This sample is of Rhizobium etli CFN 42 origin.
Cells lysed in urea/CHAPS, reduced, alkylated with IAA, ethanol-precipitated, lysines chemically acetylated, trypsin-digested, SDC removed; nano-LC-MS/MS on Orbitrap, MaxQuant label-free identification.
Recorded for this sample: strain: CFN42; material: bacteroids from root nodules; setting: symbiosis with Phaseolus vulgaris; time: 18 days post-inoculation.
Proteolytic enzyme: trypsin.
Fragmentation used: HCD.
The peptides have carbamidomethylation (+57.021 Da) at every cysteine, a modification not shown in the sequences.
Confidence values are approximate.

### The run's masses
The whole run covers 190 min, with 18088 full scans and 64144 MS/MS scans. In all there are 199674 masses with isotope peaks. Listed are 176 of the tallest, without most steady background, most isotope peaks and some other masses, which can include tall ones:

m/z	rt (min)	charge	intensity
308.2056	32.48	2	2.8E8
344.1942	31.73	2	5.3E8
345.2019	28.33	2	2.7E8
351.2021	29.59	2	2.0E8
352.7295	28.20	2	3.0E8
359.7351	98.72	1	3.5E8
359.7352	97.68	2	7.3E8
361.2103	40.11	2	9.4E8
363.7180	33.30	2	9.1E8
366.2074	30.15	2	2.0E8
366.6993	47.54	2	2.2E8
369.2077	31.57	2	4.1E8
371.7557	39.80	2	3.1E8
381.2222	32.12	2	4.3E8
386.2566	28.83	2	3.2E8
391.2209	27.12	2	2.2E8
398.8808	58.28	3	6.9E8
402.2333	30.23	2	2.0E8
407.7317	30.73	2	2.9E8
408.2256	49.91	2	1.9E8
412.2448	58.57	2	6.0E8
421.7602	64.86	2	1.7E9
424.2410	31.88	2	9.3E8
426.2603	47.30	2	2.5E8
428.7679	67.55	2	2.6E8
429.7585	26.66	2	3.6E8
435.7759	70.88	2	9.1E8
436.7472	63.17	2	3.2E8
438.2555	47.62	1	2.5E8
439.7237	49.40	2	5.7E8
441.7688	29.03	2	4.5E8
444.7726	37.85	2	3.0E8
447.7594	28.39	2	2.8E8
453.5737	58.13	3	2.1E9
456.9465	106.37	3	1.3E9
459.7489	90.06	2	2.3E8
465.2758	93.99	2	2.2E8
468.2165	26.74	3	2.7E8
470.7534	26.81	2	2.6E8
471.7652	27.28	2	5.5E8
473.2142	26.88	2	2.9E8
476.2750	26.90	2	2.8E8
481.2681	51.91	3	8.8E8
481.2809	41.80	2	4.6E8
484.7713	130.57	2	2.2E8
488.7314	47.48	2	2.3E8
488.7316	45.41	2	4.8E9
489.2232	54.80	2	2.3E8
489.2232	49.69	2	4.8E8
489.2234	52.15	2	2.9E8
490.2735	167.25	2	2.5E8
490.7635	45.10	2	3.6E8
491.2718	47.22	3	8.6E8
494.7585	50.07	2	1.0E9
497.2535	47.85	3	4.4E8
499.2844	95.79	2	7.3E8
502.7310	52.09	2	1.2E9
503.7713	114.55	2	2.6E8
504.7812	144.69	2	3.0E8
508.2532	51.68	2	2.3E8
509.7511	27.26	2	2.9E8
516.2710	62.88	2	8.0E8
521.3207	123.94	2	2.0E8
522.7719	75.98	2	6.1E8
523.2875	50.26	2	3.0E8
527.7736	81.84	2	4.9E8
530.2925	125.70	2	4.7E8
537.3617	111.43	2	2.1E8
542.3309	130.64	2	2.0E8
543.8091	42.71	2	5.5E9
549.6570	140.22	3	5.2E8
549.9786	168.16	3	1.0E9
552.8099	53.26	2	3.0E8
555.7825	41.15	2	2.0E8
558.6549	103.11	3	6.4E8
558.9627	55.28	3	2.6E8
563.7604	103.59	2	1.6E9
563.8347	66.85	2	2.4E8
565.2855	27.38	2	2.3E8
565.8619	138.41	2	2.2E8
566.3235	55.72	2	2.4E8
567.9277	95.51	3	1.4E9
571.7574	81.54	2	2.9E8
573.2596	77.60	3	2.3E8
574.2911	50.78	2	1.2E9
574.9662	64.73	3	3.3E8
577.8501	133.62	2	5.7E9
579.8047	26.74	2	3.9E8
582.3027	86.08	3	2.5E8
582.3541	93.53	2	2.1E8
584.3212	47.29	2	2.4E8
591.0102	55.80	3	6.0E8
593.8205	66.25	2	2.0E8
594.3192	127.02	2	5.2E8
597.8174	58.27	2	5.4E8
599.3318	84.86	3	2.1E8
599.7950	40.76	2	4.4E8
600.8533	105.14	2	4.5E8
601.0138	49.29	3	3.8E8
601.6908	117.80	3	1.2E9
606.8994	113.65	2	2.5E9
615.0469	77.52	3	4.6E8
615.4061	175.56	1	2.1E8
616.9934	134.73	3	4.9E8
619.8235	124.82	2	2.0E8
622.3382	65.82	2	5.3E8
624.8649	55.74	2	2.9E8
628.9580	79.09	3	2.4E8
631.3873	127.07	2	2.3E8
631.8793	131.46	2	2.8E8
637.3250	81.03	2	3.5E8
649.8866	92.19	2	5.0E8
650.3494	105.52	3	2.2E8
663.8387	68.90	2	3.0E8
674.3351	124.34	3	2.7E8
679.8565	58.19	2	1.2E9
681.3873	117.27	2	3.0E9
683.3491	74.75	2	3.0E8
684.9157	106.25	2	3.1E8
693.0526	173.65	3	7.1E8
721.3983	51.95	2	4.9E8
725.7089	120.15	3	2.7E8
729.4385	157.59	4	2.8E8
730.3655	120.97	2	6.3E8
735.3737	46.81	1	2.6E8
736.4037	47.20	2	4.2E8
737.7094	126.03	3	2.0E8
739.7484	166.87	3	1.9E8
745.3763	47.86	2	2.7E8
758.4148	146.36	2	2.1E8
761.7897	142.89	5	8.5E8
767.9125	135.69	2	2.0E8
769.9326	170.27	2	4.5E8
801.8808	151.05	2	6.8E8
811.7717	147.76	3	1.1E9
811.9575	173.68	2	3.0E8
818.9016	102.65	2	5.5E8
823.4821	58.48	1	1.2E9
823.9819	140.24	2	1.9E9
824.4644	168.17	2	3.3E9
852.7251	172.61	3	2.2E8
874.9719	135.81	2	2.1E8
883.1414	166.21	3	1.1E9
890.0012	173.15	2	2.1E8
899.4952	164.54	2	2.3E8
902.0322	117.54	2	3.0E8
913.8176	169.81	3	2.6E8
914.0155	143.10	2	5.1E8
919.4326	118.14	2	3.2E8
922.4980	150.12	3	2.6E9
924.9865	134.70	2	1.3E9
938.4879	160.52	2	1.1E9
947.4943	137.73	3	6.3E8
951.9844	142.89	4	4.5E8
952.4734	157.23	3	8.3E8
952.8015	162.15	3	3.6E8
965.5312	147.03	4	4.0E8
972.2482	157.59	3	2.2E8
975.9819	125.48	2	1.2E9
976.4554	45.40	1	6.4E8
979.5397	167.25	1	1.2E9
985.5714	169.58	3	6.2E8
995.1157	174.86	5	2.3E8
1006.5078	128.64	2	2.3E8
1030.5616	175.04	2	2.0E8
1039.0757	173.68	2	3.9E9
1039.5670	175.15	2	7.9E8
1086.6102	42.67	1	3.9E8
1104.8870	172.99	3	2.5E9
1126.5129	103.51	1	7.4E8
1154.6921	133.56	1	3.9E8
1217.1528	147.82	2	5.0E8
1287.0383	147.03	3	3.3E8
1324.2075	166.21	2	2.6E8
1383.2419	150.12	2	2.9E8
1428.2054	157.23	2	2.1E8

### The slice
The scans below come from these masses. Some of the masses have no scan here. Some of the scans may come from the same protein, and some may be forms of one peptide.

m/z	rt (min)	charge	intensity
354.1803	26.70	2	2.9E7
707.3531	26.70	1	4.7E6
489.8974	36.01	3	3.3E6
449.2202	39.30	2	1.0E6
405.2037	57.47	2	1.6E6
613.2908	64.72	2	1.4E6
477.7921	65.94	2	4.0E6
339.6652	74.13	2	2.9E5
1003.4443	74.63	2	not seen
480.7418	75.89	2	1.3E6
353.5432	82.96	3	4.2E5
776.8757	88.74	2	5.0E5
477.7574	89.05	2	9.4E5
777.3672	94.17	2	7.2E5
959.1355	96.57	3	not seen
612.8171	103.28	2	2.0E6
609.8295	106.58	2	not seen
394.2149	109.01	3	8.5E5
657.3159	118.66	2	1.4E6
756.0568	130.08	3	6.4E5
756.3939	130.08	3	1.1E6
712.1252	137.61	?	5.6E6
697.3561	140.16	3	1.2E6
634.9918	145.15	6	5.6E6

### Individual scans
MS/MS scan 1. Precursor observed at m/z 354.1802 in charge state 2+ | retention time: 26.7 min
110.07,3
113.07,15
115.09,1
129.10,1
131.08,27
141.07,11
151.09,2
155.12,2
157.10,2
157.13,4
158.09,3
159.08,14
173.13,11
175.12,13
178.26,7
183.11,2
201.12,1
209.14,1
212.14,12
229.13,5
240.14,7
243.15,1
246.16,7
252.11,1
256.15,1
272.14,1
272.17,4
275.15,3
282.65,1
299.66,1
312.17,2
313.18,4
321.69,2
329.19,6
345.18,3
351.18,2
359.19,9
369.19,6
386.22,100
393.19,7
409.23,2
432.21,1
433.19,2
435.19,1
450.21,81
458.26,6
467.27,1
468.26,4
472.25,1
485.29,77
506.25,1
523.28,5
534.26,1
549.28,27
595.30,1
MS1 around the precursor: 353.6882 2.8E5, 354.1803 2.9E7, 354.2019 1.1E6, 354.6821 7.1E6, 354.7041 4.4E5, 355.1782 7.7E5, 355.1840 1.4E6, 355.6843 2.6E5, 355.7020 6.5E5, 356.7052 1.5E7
Top hit: GTVGM(+15.99)AR
Conf.: 99%
Protein: Peptidyl-prolyl cis-trans isomerase (ppiA, Q2K8D8)
Annotation:
m/z 129.10: int VG-CO
m/z 131.08: a2
m/z 141.07: b2-H2O
m/z 157.10: int VG
m/z 158.09: y1-NH3
m/z 159.08: b2
m/z 173.13: int TV-CO
m/z 175.12: y1
m/z 183.11: int TV-H2O
m/z 201.12: int TV
m/z 229.13: y2-NH3
m/z 240.14: b3-H2O
m/z 243.15: y5-CH4SO^2+
m/z 246.16: y2
m/z 275.15: y5^2+
m/z 329.19: y3-CH4SO
m/z 345.18: precursor-H2O^2+
m/z 386.22: y4-CH4SO
m/z 393.19: y3
m/z 432.21: y4-H2O
m/z 433.19: y4-NH3
m/z 450.21: y4
m/z 485.29: y5-CH4SO
m/z 549.28: y5

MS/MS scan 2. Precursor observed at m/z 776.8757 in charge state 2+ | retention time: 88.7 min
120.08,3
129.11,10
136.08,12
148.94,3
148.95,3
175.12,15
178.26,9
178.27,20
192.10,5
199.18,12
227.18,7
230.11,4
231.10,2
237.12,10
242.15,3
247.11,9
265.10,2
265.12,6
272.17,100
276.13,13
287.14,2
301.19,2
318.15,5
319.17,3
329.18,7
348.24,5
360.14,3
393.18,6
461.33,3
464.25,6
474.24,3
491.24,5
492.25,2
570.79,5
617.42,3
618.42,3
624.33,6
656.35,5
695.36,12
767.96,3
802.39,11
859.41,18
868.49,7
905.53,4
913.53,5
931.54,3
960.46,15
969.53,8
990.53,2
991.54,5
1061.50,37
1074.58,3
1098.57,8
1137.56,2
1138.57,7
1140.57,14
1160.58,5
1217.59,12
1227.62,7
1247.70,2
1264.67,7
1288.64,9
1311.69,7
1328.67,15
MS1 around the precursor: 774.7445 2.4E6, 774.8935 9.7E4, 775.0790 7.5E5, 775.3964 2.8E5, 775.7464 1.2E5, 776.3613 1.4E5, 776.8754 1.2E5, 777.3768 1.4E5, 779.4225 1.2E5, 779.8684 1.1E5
Top hit: YTAGVTTGPNGFDPR
Conf.: 99%
Protein: Ferrichrome-iron transporter, receptor protein (fhuA, Q2JYH7)
Annotation:
m/z 120.08: F immonium
m/z 136.08: Y immonium
m/z 175.12: y1
m/z 230.11: int TAG
m/z 237.12: a2
m/z 247.11: b2-H2O
m/z 265.12: b2
m/z 272.17: y2
m/z 318.15: b3-H2O
m/z 329.18: int TAGV
m/z 393.18: b4
m/z 464.25: a5
m/z 474.24: b5-H2O
m/z 492.25: b5
m/z 802.39: y7
m/z 859.41: y8
m/z 960.46: y9
m/z 1061.50: y10
m/z 1160.58: y11
m/z 1217.59: y12
m/z 1288.64: y13

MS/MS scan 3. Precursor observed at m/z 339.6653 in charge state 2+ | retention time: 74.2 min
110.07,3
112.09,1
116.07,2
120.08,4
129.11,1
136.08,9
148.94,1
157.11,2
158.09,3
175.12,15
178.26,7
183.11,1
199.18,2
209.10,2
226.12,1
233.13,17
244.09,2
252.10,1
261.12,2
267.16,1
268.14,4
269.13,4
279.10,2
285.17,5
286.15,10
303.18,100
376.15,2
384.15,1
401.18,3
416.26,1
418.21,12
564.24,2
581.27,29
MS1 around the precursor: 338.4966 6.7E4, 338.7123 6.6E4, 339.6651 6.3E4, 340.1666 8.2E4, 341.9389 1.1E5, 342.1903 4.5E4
Top hit: no peptide assigned

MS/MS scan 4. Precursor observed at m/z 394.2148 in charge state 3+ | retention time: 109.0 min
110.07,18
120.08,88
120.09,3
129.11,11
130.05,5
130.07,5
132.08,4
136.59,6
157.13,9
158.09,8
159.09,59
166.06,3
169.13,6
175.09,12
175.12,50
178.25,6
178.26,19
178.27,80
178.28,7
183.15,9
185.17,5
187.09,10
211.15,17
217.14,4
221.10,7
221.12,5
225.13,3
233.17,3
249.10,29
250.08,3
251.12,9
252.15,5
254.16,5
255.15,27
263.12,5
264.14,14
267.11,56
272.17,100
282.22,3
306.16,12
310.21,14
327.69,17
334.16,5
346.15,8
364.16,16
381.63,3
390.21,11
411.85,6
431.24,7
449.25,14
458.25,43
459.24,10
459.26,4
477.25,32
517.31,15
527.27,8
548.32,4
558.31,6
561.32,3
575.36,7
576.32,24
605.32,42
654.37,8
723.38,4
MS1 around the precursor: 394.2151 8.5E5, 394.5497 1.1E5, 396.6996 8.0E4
Top hit: EHPLVFWPR
Conf.: 99%
Protein: Hypothetical conserved protein (RHE_CH01844, Q2K950)
Annotation:
m/z 110.07: H immonium
m/z 120.08: F immonium
m/z 136.59: y2^2+
m/z 158.09: y1-NH3
m/z 159.09: W immonium
m/z 175.12: y1
m/z 183.15: int PL-CO
m/z 211.15: int PL
m/z 221.12: y3-NH3^2+
m/z 249.10: b2-H2O
m/z 254.16: y2-H2O
m/z 255.15: y2-NH3
m/z 267.11: b2
m/z 272.17: y2
m/z 306.16: int FW-CO
m/z 310.21: int PLV
m/z 334.16: int FW
m/z 346.15: b3-H2O
m/z 364.16: b3
m/z 449.25: y7-NH3^2+
m/z 458.25: y3
m/z 459.24: b4-H2O
m/z 477.25: b4
m/z 548.32: a5
m/z 558.31: b5-H2O
m/z 576.32: b5
m/z 605.32: y4
m/z 723.38: b6

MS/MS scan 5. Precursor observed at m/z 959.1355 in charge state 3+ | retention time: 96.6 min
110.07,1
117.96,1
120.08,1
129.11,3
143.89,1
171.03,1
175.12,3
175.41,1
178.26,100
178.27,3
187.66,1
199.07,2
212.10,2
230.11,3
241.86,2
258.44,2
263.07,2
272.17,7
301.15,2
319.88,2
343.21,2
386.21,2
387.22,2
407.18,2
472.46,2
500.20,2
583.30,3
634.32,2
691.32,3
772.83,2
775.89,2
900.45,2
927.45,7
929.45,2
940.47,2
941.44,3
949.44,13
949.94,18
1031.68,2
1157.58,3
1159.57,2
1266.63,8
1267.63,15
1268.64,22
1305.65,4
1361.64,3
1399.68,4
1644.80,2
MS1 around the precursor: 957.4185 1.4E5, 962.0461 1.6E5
Top hit: unidentified

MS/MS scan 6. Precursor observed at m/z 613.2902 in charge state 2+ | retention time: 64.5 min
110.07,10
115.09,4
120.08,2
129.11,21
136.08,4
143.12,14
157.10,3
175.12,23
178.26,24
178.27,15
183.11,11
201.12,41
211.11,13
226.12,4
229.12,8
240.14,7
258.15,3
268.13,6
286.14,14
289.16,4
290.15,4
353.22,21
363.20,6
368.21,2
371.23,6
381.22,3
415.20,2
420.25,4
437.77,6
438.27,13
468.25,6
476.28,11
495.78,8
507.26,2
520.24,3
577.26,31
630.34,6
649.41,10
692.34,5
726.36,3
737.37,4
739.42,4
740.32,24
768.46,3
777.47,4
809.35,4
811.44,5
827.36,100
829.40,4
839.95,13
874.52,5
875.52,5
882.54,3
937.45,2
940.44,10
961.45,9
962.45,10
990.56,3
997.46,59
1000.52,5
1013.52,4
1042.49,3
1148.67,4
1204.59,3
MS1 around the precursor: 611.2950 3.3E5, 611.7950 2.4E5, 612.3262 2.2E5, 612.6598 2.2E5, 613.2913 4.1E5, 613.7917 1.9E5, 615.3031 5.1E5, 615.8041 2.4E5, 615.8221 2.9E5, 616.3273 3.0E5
Top hit: EVGISYGTEDR
Conf.: 99%
Protein: Ferrichrome-iron transporter, receptor protein (fhuA, Q2JYH7)
Annotation:
m/z 136.08: Y immonium
m/z 157.10: int VG
m/z 175.12: y1
m/z 201.12: a2
m/z 211.11: b2-H2O
m/z 229.12: b2
m/z 258.15: a3
m/z 268.13: b3-H2O
m/z 286.14: b3
m/z 290.15: y2
m/z 381.22: b4-H2O
m/z 468.25: b5-H2O
m/z 520.24: y4
m/z 577.26: y5
m/z 740.32: y6
m/z 809.35: y7-H2O
m/z 827.36: y7
m/z 940.44: y8
m/z 997.46: y9

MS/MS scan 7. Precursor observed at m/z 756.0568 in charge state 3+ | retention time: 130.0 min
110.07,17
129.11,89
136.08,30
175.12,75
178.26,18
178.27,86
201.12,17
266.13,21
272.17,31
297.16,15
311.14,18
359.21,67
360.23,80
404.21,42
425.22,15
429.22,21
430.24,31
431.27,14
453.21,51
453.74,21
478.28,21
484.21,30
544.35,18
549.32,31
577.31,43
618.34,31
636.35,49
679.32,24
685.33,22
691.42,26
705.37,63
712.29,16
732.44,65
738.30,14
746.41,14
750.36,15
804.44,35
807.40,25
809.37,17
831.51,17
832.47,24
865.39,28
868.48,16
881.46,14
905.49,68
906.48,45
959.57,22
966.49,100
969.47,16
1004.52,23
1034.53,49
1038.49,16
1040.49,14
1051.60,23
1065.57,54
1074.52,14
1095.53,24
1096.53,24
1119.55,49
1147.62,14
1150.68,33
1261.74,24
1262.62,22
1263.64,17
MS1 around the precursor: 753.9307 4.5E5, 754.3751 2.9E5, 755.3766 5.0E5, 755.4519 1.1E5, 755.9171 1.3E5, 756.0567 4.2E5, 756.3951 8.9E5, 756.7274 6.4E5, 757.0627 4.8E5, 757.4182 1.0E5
Top hit: HQIVASPN(+0.98)GVDLETVQFASPR
Conf.: 90%
Protein: Transcriptional regulator protein (RHE_CH01345, Q2KAI7)
Annotation:
m/z 110.07: H immonium
m/z 175.12: y1
m/z 266.13: b2
m/z 272.17: y2
m/z 359.21: y3
m/z 430.24: y4
m/z 478.28: b4
m/z 484.21: int PN(+0.98)GVD
m/z 549.32: b5
m/z 577.31: y5
m/z 618.34: b6-H2O
m/z 636.35: b6
m/z 705.37: y6
m/z 804.44: y7
m/z 807.40: y15-NH3^2+
m/z 905.49: y8
m/z 1004.52: b10
m/z 1034.53: y9
m/z 1119.55: b11
m/z 1147.62: y10

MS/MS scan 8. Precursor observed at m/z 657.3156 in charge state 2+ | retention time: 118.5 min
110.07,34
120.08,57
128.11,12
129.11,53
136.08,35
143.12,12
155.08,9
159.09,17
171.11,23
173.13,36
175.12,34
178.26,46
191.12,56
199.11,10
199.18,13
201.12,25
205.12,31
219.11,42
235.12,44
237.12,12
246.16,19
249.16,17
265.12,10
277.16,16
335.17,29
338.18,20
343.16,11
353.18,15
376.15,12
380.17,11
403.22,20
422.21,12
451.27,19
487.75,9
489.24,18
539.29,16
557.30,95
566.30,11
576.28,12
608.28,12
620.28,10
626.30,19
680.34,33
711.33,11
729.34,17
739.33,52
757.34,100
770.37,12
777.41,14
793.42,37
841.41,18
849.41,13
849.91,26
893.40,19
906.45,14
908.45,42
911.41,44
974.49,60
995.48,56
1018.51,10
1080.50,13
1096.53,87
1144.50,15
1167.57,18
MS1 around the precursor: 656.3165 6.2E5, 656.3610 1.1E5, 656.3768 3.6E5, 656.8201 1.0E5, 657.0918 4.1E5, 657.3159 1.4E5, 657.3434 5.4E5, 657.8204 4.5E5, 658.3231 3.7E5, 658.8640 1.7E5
Top hit: HPYDLMPGPTSV
Conf.: 90%
Protein: Probable glutathione S-transferase protein (RHE_CH01216, Q2KAW5)
Annotation:
m/z 110.07: H immonium
m/z 136.08: Y immonium
m/z 205.12: y2
m/z 235.12: b2
m/z 343.16: int GPTS
m/z 353.18: int PGPT
m/z 376.15: int PYD
m/z 380.17: b3-H2O
m/z 403.22: y4
m/z 489.24: int PYDL
m/z 539.29: y6-H2O
m/z 557.30: y6
m/z 608.28: b5-H2O
m/z 620.28: int PYDLM
m/z 626.30: b5
m/z 729.34: a6
m/z 739.33: b6-H2O
m/z 757.34: b6
m/z 893.40: b8-H2O
m/z 911.41: b8
Another precursor seems to contribute: FATSDLNDLYR/2 at m/z 657.82, with y1 175.12, b2 219.11, y2 338.18, y3 451.27, y4 566.30, y5 680.34, y6 793.42, y7 908.45, y8 995.48, y9 1096.53, y10 1167.57

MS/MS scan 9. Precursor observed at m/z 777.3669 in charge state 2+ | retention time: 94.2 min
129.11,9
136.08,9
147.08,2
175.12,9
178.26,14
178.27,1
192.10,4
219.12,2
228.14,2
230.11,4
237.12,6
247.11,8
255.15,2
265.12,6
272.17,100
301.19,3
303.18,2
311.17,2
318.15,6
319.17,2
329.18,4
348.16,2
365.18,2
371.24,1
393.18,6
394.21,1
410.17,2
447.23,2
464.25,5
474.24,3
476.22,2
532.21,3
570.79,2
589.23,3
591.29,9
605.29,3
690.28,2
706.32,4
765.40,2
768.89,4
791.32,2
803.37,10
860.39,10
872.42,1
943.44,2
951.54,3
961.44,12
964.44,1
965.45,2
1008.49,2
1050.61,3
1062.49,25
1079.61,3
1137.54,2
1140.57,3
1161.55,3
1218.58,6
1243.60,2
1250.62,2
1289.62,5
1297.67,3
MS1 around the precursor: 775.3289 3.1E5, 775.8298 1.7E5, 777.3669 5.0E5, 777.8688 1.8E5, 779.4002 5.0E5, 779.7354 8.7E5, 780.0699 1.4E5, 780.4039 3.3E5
Compared with scan 2, the neutral mass is about 0.98 Da heavier. Shared peaks include that scan's b2, b4, y1 and y2. Moved by the same mass: scan 2's y7 to 803.37, y8 to 860.39, y9 to 961.44, y10 to 1062.49, y12 to 1218.58.
Top hit: YTAGVTTGPN(+0.98)GFDPR
Conf.: 99%
Protein: Ferrichrome-iron transporter, receptor protein (fhuA, Q2JYH7)
Annotation:
m/z 136.08: Y immonium
m/z 175.12: y1
m/z 228.14: int AGV
m/z 230.11: int TAG
m/z 237.12: a2
m/z 247.11: b2-H2O
m/z 255.15: y2-NH3
m/z 265.12: b2
m/z 272.17: y2
m/z 318.15: b3-H2O
m/z 329.18: int TAGV
m/z 365.18: a4
m/z 393.18: b4
m/z 474.24: b5-H2O
m/z 532.21: int PN(+0.98)GFD
m/z 591.29: y5
m/z 706.32: y6
m/z 803.37: y7
m/z 860.39: y8
m/z 943.44: y9-H2O
m/z 961.44: y9
m/z 1062.49: y10
m/z 1218.58: y12
m/z 1289.62: y13

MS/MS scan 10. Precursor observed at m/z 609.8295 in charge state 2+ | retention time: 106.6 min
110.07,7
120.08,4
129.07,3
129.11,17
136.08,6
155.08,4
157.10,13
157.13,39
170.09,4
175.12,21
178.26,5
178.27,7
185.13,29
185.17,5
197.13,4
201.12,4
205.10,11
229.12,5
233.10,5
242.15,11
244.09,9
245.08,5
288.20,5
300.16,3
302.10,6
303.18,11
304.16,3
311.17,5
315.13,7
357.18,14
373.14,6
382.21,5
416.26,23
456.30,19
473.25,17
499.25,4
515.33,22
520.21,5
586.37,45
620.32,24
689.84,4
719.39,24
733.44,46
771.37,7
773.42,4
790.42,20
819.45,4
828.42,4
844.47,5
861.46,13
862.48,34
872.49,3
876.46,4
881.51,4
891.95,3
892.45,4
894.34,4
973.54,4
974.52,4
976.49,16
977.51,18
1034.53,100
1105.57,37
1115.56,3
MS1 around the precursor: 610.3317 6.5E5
Top hit: LAGDEFAVIQR
Conf.: 99%
Protein: Kinase protein (RHE_PF00141, Q2JZF4)
Annotation:
m/z 120.08: F immonium
m/z 129.07: int AG
m/z 157.13: a2
m/z 175.12: y1
m/z 185.13: b2
m/z 242.15: b3
m/z 244.09: int AGD
m/z 245.08: int DE
m/z 302.10: int GDE
m/z 303.18: y2
m/z 357.18: b4
m/z 373.14: int AGDE
m/z 416.26: y3
m/z 515.33: y4
m/z 586.37: y5
m/z 733.44: y6
m/z 844.47: y7-H2O
m/z 862.48: y7
m/z 977.51: y8
m/z 1034.53: y9
m/z 1105.57: y10

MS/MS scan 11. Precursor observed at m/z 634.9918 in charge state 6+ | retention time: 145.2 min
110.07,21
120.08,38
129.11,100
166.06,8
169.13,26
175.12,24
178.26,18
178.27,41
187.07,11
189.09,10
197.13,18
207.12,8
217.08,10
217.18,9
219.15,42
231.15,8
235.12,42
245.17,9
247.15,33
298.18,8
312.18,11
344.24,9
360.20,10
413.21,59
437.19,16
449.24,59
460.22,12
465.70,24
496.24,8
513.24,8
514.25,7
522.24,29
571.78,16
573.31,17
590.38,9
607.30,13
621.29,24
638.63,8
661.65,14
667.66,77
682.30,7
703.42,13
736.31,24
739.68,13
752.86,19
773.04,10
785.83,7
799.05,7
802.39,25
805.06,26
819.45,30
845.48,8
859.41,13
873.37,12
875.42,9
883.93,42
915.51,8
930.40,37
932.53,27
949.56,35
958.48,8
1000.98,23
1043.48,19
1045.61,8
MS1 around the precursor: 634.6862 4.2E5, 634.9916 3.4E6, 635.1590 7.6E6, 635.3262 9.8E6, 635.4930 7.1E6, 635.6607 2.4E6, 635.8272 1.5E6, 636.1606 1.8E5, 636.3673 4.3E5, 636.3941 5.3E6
Top hit: no peptide assigned

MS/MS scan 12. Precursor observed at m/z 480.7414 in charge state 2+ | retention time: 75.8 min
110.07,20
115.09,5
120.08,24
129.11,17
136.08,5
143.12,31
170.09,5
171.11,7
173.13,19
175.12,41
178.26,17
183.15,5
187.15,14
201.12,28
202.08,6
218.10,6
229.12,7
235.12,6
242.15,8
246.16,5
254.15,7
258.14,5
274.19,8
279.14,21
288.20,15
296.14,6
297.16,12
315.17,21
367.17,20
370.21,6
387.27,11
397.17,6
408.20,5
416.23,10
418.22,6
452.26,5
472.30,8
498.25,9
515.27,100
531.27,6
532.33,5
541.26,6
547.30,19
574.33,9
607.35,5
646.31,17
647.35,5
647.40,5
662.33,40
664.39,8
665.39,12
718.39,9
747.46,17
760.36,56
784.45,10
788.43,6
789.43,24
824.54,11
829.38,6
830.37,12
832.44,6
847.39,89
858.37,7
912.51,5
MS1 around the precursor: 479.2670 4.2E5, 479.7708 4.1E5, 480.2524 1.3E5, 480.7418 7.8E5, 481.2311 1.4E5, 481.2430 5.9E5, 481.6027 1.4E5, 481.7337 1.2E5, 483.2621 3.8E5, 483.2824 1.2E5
Top hit: ISNMPGWR
Conf.: 99%
Protein: Probable glutathione S-transferase protein (RHE_CH01216, Q2KAW5)
Annotation:
m/z 173.13: a2
m/z 175.12: y1
m/z 201.12: b2
m/z 202.08: int SN
m/z 258.14: y4^2+
m/z 297.16: b3-H2O
m/z 315.17: b3
m/z 418.22: y3
m/z 498.25: y4-NH3
m/z 515.27: y4
m/z 760.36: y6
m/z 829.38: y7-H2O
m/z 830.37: y7-NH3
m/z 847.39: y7

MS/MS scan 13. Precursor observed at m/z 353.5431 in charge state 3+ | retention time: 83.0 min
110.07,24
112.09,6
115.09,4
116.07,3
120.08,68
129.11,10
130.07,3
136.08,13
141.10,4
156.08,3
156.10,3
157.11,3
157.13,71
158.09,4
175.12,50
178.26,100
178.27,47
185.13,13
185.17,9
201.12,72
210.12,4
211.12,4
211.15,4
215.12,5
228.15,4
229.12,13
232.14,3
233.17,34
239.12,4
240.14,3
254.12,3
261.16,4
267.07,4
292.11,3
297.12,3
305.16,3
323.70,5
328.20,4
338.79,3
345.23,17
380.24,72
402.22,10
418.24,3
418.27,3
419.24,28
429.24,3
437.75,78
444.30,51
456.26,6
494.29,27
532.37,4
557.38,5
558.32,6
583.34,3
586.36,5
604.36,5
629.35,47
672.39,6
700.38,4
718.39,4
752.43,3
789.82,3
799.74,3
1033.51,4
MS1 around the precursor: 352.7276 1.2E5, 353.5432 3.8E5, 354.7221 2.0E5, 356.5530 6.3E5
Top hit: ALDIARPFR
Conf.: 98%
Protein: Hypothetical conserved protein (RHE_CH01844, Q2K950)
Annotation:
m/z 112.09: R-NH3 immonium
m/z 120.08: F immonium
m/z 157.11: y1-H2O
m/z 157.13: a2
m/z 158.09: y1-NH3
m/z 175.12: y1
m/z 185.13: b2
m/z 201.12: int LD-CO
m/z 210.12: y3^2+
m/z 228.15: int AR
m/z 229.12: int LD
m/z 305.16: y2-NH3
m/z 323.70: y5^2+
m/z 380.24: y6^2+
m/z 402.22: y3-NH3
m/z 419.24: y3
m/z 429.24: y7-NH3^2+
m/z 437.75: y7^2+
m/z 456.26: int DIAR
m/z 494.29: y8^2+
m/z 558.32: y4-NH3
m/z 629.35: y5-NH3

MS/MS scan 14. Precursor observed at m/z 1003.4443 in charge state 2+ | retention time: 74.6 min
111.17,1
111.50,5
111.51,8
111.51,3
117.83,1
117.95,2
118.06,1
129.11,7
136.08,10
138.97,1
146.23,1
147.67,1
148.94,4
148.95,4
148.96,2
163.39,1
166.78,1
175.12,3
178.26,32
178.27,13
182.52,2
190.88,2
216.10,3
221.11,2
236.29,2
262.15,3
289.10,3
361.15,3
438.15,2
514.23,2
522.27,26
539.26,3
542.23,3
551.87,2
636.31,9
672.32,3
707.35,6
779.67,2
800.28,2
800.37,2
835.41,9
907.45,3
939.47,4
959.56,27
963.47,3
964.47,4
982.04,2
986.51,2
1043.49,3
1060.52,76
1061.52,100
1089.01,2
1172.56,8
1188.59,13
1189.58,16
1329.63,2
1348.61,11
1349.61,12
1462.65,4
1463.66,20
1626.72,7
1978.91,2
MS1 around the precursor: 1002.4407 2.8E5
Top hit: none found

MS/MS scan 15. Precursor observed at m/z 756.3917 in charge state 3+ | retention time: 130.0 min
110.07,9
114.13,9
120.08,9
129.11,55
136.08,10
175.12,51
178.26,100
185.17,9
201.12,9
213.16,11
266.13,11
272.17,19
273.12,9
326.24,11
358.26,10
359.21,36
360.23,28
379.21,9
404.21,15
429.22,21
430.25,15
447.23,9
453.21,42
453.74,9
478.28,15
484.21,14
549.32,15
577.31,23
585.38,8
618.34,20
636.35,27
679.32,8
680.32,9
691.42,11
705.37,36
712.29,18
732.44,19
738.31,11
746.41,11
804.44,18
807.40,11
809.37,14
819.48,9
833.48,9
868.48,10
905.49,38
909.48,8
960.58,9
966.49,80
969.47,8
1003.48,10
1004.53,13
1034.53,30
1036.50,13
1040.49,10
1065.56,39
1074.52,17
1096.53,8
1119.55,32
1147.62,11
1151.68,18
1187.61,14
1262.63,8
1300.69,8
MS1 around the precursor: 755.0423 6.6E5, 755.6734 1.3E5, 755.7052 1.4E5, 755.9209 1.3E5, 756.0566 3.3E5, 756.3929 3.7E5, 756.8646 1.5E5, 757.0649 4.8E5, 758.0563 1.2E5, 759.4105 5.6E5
Top hit: HQIVASPN(+0.98)GVDLETVQFASPR at M+1
Conf.: 90%
Protein: Transcriptional regulator protein (RHE_CH01345, Q2KAI7)
Annotation:
m/z 110.07: H immonium
m/z 120.08: F immonium
m/z 175.12: y1
m/z 266.13: b2
m/z 272.17: y2
m/z 359.21: y3
m/z 379.21: b3
m/z 430.25: y4
m/z 478.28: b4
m/z 484.21: int PN(+0.98)GVD
m/z 549.32: b5
m/z 577.31: y5
m/z 618.34: b6-H2O
m/z 636.35: b6
m/z 705.37: y6
m/z 804.44: y7
m/z 807.40: y15-NH3^2+
m/z 905.49: y8
m/z 1004.53: b10
m/z 1034.53: y9
m/z 1119.55: b11
m/z 1147.62: y10
m/z 1262.63: y11

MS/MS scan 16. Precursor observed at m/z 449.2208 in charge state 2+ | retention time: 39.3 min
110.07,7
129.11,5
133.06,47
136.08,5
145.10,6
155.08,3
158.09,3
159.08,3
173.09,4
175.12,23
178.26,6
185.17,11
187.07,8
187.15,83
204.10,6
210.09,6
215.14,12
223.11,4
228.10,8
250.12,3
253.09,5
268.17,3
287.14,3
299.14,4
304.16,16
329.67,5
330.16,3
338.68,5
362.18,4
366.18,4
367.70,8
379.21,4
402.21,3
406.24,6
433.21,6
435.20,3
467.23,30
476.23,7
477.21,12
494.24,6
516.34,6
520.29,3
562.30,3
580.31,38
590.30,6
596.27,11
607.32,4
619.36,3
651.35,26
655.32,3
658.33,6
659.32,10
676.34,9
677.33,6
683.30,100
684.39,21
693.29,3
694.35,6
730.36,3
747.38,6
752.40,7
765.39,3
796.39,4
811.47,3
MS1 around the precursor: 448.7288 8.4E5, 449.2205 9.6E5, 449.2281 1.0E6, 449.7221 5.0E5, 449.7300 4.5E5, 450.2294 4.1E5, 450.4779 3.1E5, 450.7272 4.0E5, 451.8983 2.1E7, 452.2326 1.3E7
Top hit: TLSYEER
Conf.: 99%
Protein: Transcriptional regulator protein (RHE_CH01345, Q2KAI7)
Annotation:
m/z 136.08: Y immonium
m/z 158.09: y1-NH3
m/z 175.12: y1
m/z 187.15: a2
m/z 215.14: b2
m/z 287.14: y2-NH3
m/z 304.16: y2
m/z 433.21: y3
m/z 596.27: y4
m/z 683.30: y5
m/z 796.39: y6
Another precursor seems to contribute: GSTALYER/2 at m/z 448.73, with y3 467.23, y4 580.31, y5 651.35, y6 752.40

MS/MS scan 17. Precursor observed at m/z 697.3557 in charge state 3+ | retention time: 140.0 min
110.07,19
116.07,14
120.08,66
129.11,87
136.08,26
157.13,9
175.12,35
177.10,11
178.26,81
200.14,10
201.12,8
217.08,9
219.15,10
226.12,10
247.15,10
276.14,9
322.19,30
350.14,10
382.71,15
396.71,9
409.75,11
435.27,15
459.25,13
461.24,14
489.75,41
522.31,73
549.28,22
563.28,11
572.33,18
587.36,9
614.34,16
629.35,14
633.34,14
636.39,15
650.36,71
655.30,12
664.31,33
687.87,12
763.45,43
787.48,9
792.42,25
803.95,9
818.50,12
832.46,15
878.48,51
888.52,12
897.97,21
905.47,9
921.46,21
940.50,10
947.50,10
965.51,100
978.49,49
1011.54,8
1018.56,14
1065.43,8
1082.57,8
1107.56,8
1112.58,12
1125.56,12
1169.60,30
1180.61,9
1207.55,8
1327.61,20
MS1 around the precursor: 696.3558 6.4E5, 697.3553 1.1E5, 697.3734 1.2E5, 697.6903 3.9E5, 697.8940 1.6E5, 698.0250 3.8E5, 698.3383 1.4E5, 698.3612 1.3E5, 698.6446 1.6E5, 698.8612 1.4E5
Top hit: LAHHLGYEGFSDLQSIFR
Conf.: 99%
Protein: Transcriptional regulator protein (RHE_CH01345, Q2KAI7)
Annotation:
m/z 110.07: H immonium
m/z 120.08: F immonium
m/z 136.08: Y immonium
m/z 157.13: a2
m/z 175.12: y1
m/z 201.12: int SI
m/z 322.19: b3
m/z 350.14: int GYE
m/z 396.71: b7^2+
m/z 435.27: y3
m/z 459.25: b4
m/z 461.24: b8^2+
m/z 489.75: b9^2+
m/z 522.31: y4
m/z 563.28: b10^2+
m/z 572.33: b5
m/z 629.35: b6
m/z 633.34: y5-NH3
m/z 650.36: y5
m/z 655.30: b12-H2O^2+
m/z 664.31: b12^2+
m/z 763.45: y6
m/z 792.42: b7
m/z 878.48: y7
m/z 921.46: b8
m/z 947.50: y8-H2O
m/z 965.51: y8
m/z 978.49: b9
m/z 1112.58: y9
m/z 1125.56: b10
m/z 1169.60: y10
m/z 1327.61: b12

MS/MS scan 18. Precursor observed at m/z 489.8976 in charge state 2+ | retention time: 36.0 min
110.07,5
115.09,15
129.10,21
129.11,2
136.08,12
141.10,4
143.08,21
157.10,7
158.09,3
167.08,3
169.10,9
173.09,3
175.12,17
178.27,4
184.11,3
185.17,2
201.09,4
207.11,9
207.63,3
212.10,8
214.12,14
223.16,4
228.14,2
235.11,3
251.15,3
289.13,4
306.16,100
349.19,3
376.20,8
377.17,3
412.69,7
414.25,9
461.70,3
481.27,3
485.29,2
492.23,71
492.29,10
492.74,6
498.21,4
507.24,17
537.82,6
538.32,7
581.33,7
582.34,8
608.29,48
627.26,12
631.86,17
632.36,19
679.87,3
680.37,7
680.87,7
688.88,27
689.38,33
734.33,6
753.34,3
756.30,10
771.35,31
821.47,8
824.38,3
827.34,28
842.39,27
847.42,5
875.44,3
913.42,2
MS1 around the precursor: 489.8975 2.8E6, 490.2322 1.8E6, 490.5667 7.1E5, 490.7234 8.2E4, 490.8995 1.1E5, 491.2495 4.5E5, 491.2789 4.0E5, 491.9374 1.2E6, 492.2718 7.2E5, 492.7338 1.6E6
Top hit: unassigned

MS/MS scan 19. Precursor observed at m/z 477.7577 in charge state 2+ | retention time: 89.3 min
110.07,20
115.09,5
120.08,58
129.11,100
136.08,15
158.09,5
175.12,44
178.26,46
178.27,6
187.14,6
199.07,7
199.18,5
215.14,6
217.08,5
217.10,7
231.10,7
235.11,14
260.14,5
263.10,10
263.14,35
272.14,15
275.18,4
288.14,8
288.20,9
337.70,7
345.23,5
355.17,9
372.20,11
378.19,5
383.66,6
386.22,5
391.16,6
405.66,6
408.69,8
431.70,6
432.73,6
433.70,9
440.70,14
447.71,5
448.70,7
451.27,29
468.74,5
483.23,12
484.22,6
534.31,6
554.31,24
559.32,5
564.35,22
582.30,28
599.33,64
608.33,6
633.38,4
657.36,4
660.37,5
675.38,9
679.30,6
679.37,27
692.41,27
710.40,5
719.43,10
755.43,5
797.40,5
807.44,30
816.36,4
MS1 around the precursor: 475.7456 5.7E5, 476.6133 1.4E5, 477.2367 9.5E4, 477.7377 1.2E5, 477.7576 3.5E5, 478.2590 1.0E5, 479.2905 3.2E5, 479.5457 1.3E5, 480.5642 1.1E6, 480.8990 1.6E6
Top hit: FDQIYIR
Conf.: 99%
Protein: Ferrichrome-iron transporter, receptor protein (fhuA, Q2JYH7)
Annotation:
m/z 120.08: F immonium
m/z 136.08: Y immonium
m/z 158.09: y1-NH3
m/z 175.12: y1
m/z 235.11: a2
m/z 263.10: b2
m/z 288.20: y2
m/z 391.16: b3
m/z 451.27: y3
m/z 564.35: y4
m/z 675.38: y5-NH3
m/z 692.41: y5
m/z 807.44: y6

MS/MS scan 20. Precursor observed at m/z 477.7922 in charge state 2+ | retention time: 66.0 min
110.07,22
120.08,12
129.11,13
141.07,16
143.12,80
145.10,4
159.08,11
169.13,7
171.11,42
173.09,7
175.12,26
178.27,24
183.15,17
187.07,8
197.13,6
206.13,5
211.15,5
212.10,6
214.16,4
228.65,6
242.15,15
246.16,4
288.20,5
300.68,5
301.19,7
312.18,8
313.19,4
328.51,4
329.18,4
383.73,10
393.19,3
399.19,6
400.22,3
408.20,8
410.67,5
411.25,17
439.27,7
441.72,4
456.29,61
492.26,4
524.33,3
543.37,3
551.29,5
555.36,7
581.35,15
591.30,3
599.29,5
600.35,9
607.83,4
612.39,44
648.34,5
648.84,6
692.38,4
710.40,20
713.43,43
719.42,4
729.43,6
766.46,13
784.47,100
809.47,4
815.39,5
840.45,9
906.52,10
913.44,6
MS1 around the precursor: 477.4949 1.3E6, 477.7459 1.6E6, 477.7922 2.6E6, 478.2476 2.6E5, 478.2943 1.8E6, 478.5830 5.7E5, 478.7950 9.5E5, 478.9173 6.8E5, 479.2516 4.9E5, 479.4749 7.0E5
Top hit: AVATGVPLAR
Conf.: 99%
Protein: Hypothetical conserved protein (RHE_CH01844, Q2K950)
Annotation:
m/z 141.07: int TG-H2O
m/z 143.12: a2
m/z 145.10: int AT-CO
m/z 159.08: int TG
m/z 169.13: int VP-CO
m/z 171.11: b2
m/z 173.09: int AT
m/z 175.12: y1
m/z 183.15: int PL-CO
m/z 197.13: int VP
m/z 211.15: int PL
m/z 214.16: a3
m/z 242.15: b3
m/z 246.16: y2
m/z 329.18: int VATG
m/z 383.73: y8-H2O^2+
m/z 400.22: b5
m/z 439.27: y4-NH3
m/z 456.29: y4
m/z 555.36: y5
m/z 612.39: y6
m/z 713.43: y7
m/z 766.46: y8-H2O
m/z 784.47: y8
Another precursor seems to contribute: ADPIGDHAHSPVEGIVHR/4 at m/z 477.50, with b2 187.07, y2 312.18, y3 411.25, y4 524.33, y5 581.35, y6 710.40, y7 809.47, y8 906.52

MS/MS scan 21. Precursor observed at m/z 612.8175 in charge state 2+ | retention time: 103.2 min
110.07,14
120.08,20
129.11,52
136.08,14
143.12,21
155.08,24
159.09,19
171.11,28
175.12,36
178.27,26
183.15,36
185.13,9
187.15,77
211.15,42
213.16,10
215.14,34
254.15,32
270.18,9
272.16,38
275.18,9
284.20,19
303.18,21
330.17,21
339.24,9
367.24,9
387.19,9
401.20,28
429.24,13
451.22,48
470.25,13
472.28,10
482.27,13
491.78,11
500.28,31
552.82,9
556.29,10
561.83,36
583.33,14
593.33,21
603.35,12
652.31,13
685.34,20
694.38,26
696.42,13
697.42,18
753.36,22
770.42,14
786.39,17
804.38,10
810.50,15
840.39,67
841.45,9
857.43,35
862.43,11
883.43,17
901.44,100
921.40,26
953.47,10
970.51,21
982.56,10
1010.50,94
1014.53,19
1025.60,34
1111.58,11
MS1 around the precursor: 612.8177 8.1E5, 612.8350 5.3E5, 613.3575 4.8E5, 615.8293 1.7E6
Top hit: TLGLSTSFDAGR
Conf.: 99%
Protein: Hypothetical conserved protein (RHE_CH01844, Q2K950)
Annotation:
m/z 120.08: F immonium
m/z 175.12: y1
m/z 187.15: a2
m/z 215.14: b2
m/z 254.15: b3-H2O
m/z 272.16: b3
m/z 284.20: int LGL
m/z 303.18: y3
m/z 367.24: b4-H2O
m/z 472.28: b5
m/z 652.31: y6
m/z 753.36: y7
m/z 840.39: y8
m/z 953.47: y9
m/z 1010.50: y10

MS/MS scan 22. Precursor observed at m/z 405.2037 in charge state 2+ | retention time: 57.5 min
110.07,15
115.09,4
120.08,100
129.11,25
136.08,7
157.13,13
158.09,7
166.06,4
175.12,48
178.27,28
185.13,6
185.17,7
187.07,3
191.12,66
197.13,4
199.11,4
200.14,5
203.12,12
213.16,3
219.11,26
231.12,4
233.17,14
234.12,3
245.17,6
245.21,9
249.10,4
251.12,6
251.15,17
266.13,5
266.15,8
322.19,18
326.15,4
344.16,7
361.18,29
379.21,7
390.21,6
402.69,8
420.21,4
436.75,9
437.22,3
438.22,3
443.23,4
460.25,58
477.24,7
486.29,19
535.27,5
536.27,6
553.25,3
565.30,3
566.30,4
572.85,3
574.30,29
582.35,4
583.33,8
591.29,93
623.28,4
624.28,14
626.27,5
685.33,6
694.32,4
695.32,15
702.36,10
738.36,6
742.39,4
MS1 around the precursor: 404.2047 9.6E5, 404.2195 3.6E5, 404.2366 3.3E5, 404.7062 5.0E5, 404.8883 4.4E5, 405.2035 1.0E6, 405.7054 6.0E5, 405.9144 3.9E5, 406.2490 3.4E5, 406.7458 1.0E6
Top hit: AFMVGER
Conf.: 99%
Protein: Probable glutathione S-transferase protein (RHE_CH01216, Q2KAW5)
Annotation:
m/z 120.08: F immonium
m/z 158.09: y1-NH3
m/z 175.12: y1
m/z 187.07: int GE
m/z 191.12: a2
m/z 203.12: int MV-CO
m/z 219.11: b2
m/z 231.12: int MV
m/z 344.16: y3-NH3
m/z 361.18: y3
m/z 443.23: y4-NH3
m/z 460.25: y4
m/z 591.29: y5
m/z 738.36: y6

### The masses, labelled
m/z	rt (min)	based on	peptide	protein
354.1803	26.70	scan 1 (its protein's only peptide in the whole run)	GTVGM(+15.99)AR	ppiA (rests on one peptide)
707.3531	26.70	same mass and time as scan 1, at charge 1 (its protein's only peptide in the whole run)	GTVGM(+15.99)AR	ppiA (rests on one peptide)
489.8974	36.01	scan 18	unlabelled	-
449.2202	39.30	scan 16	TLSYEER	Transcriptional regulator protein (Q2KAI7)
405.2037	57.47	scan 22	AFMVGER	Probable glutathione S-transferase protein (Q2KAW5)
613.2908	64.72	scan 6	EVGISYGTEDR	fhuA
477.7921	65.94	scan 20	AVATGVPLAR	Hypothetical conserved protein (Q2K950)
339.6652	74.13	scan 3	unlabelled	-
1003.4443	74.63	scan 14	unlabelled	-
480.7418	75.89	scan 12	ISNMPGWR	Probable glutathione S-transferase protein (Q2KAW5)
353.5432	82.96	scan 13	ALDIARPFR	Hypothetical conserved protein (Q2K950)
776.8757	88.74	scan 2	YTAGVTTGPNGFDPR	fhuA
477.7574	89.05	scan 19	FDQIYIR	fhuA
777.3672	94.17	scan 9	YTAGVTTGPN(+0.98)GFDPR	fhuA
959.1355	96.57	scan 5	unlabelled	-
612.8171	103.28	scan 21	TLGLSTSFDAGR	Hypothetical conserved protein (Q2K950)
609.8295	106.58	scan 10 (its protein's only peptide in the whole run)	LAGDEFAVIQR	Kinase protein (Q2JZF4) (rests on one peptide)
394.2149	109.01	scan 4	EHPLVFWPR	Hypothetical conserved protein (Q2K950)
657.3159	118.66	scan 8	HPYDLMPGPTSV	Probable glutathione S-transferase protein (Q2KAW5)
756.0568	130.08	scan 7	HQIVASPN(+0.98)GVDLETVQFASPR	Transcriptional regulator protein (Q2KAI7)
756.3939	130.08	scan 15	HQIVASPN(+0.98)GVDLETVQFASPR at M+1	Transcriptional regulator protein (Q2KAI7)
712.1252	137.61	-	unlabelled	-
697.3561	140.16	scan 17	LAHHLGYEGFSDLQSIFR	Transcriptional regulator protein (Q2KAI7)
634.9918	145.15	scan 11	unlabelled	-

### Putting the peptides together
- Scans 2, 6, 9 and 19: 3 peptides of Ferrichrome-iron transporter, receptor protein (fhuA, Q2JYH7). These scans cover residues 113-134 and 202-212 of its 724 residues.
- Scans 4, 13, 20 and 21: 4 peptides of Hypothetical conserved protein (RHE_CH01844, Q2K950). These scans cover residues 106-114, 201-212, 456-465 and 505-513 of its 589 residues.
- Scans 7, 15, 16 and 17: 3 peptides of Transcriptional regulator protein (RHE_CH01345, Q2KAI7). These scans cover residues 41-58, 65-71 and 150-170 of its 263 residues.
- Scans 8, 12 and 22: 3 peptides of Probable glutathione S-transferase protein (RHE_CH01216, Q2KAW5). These scans cover residues 149-155 and 190-209 of its 209 residues.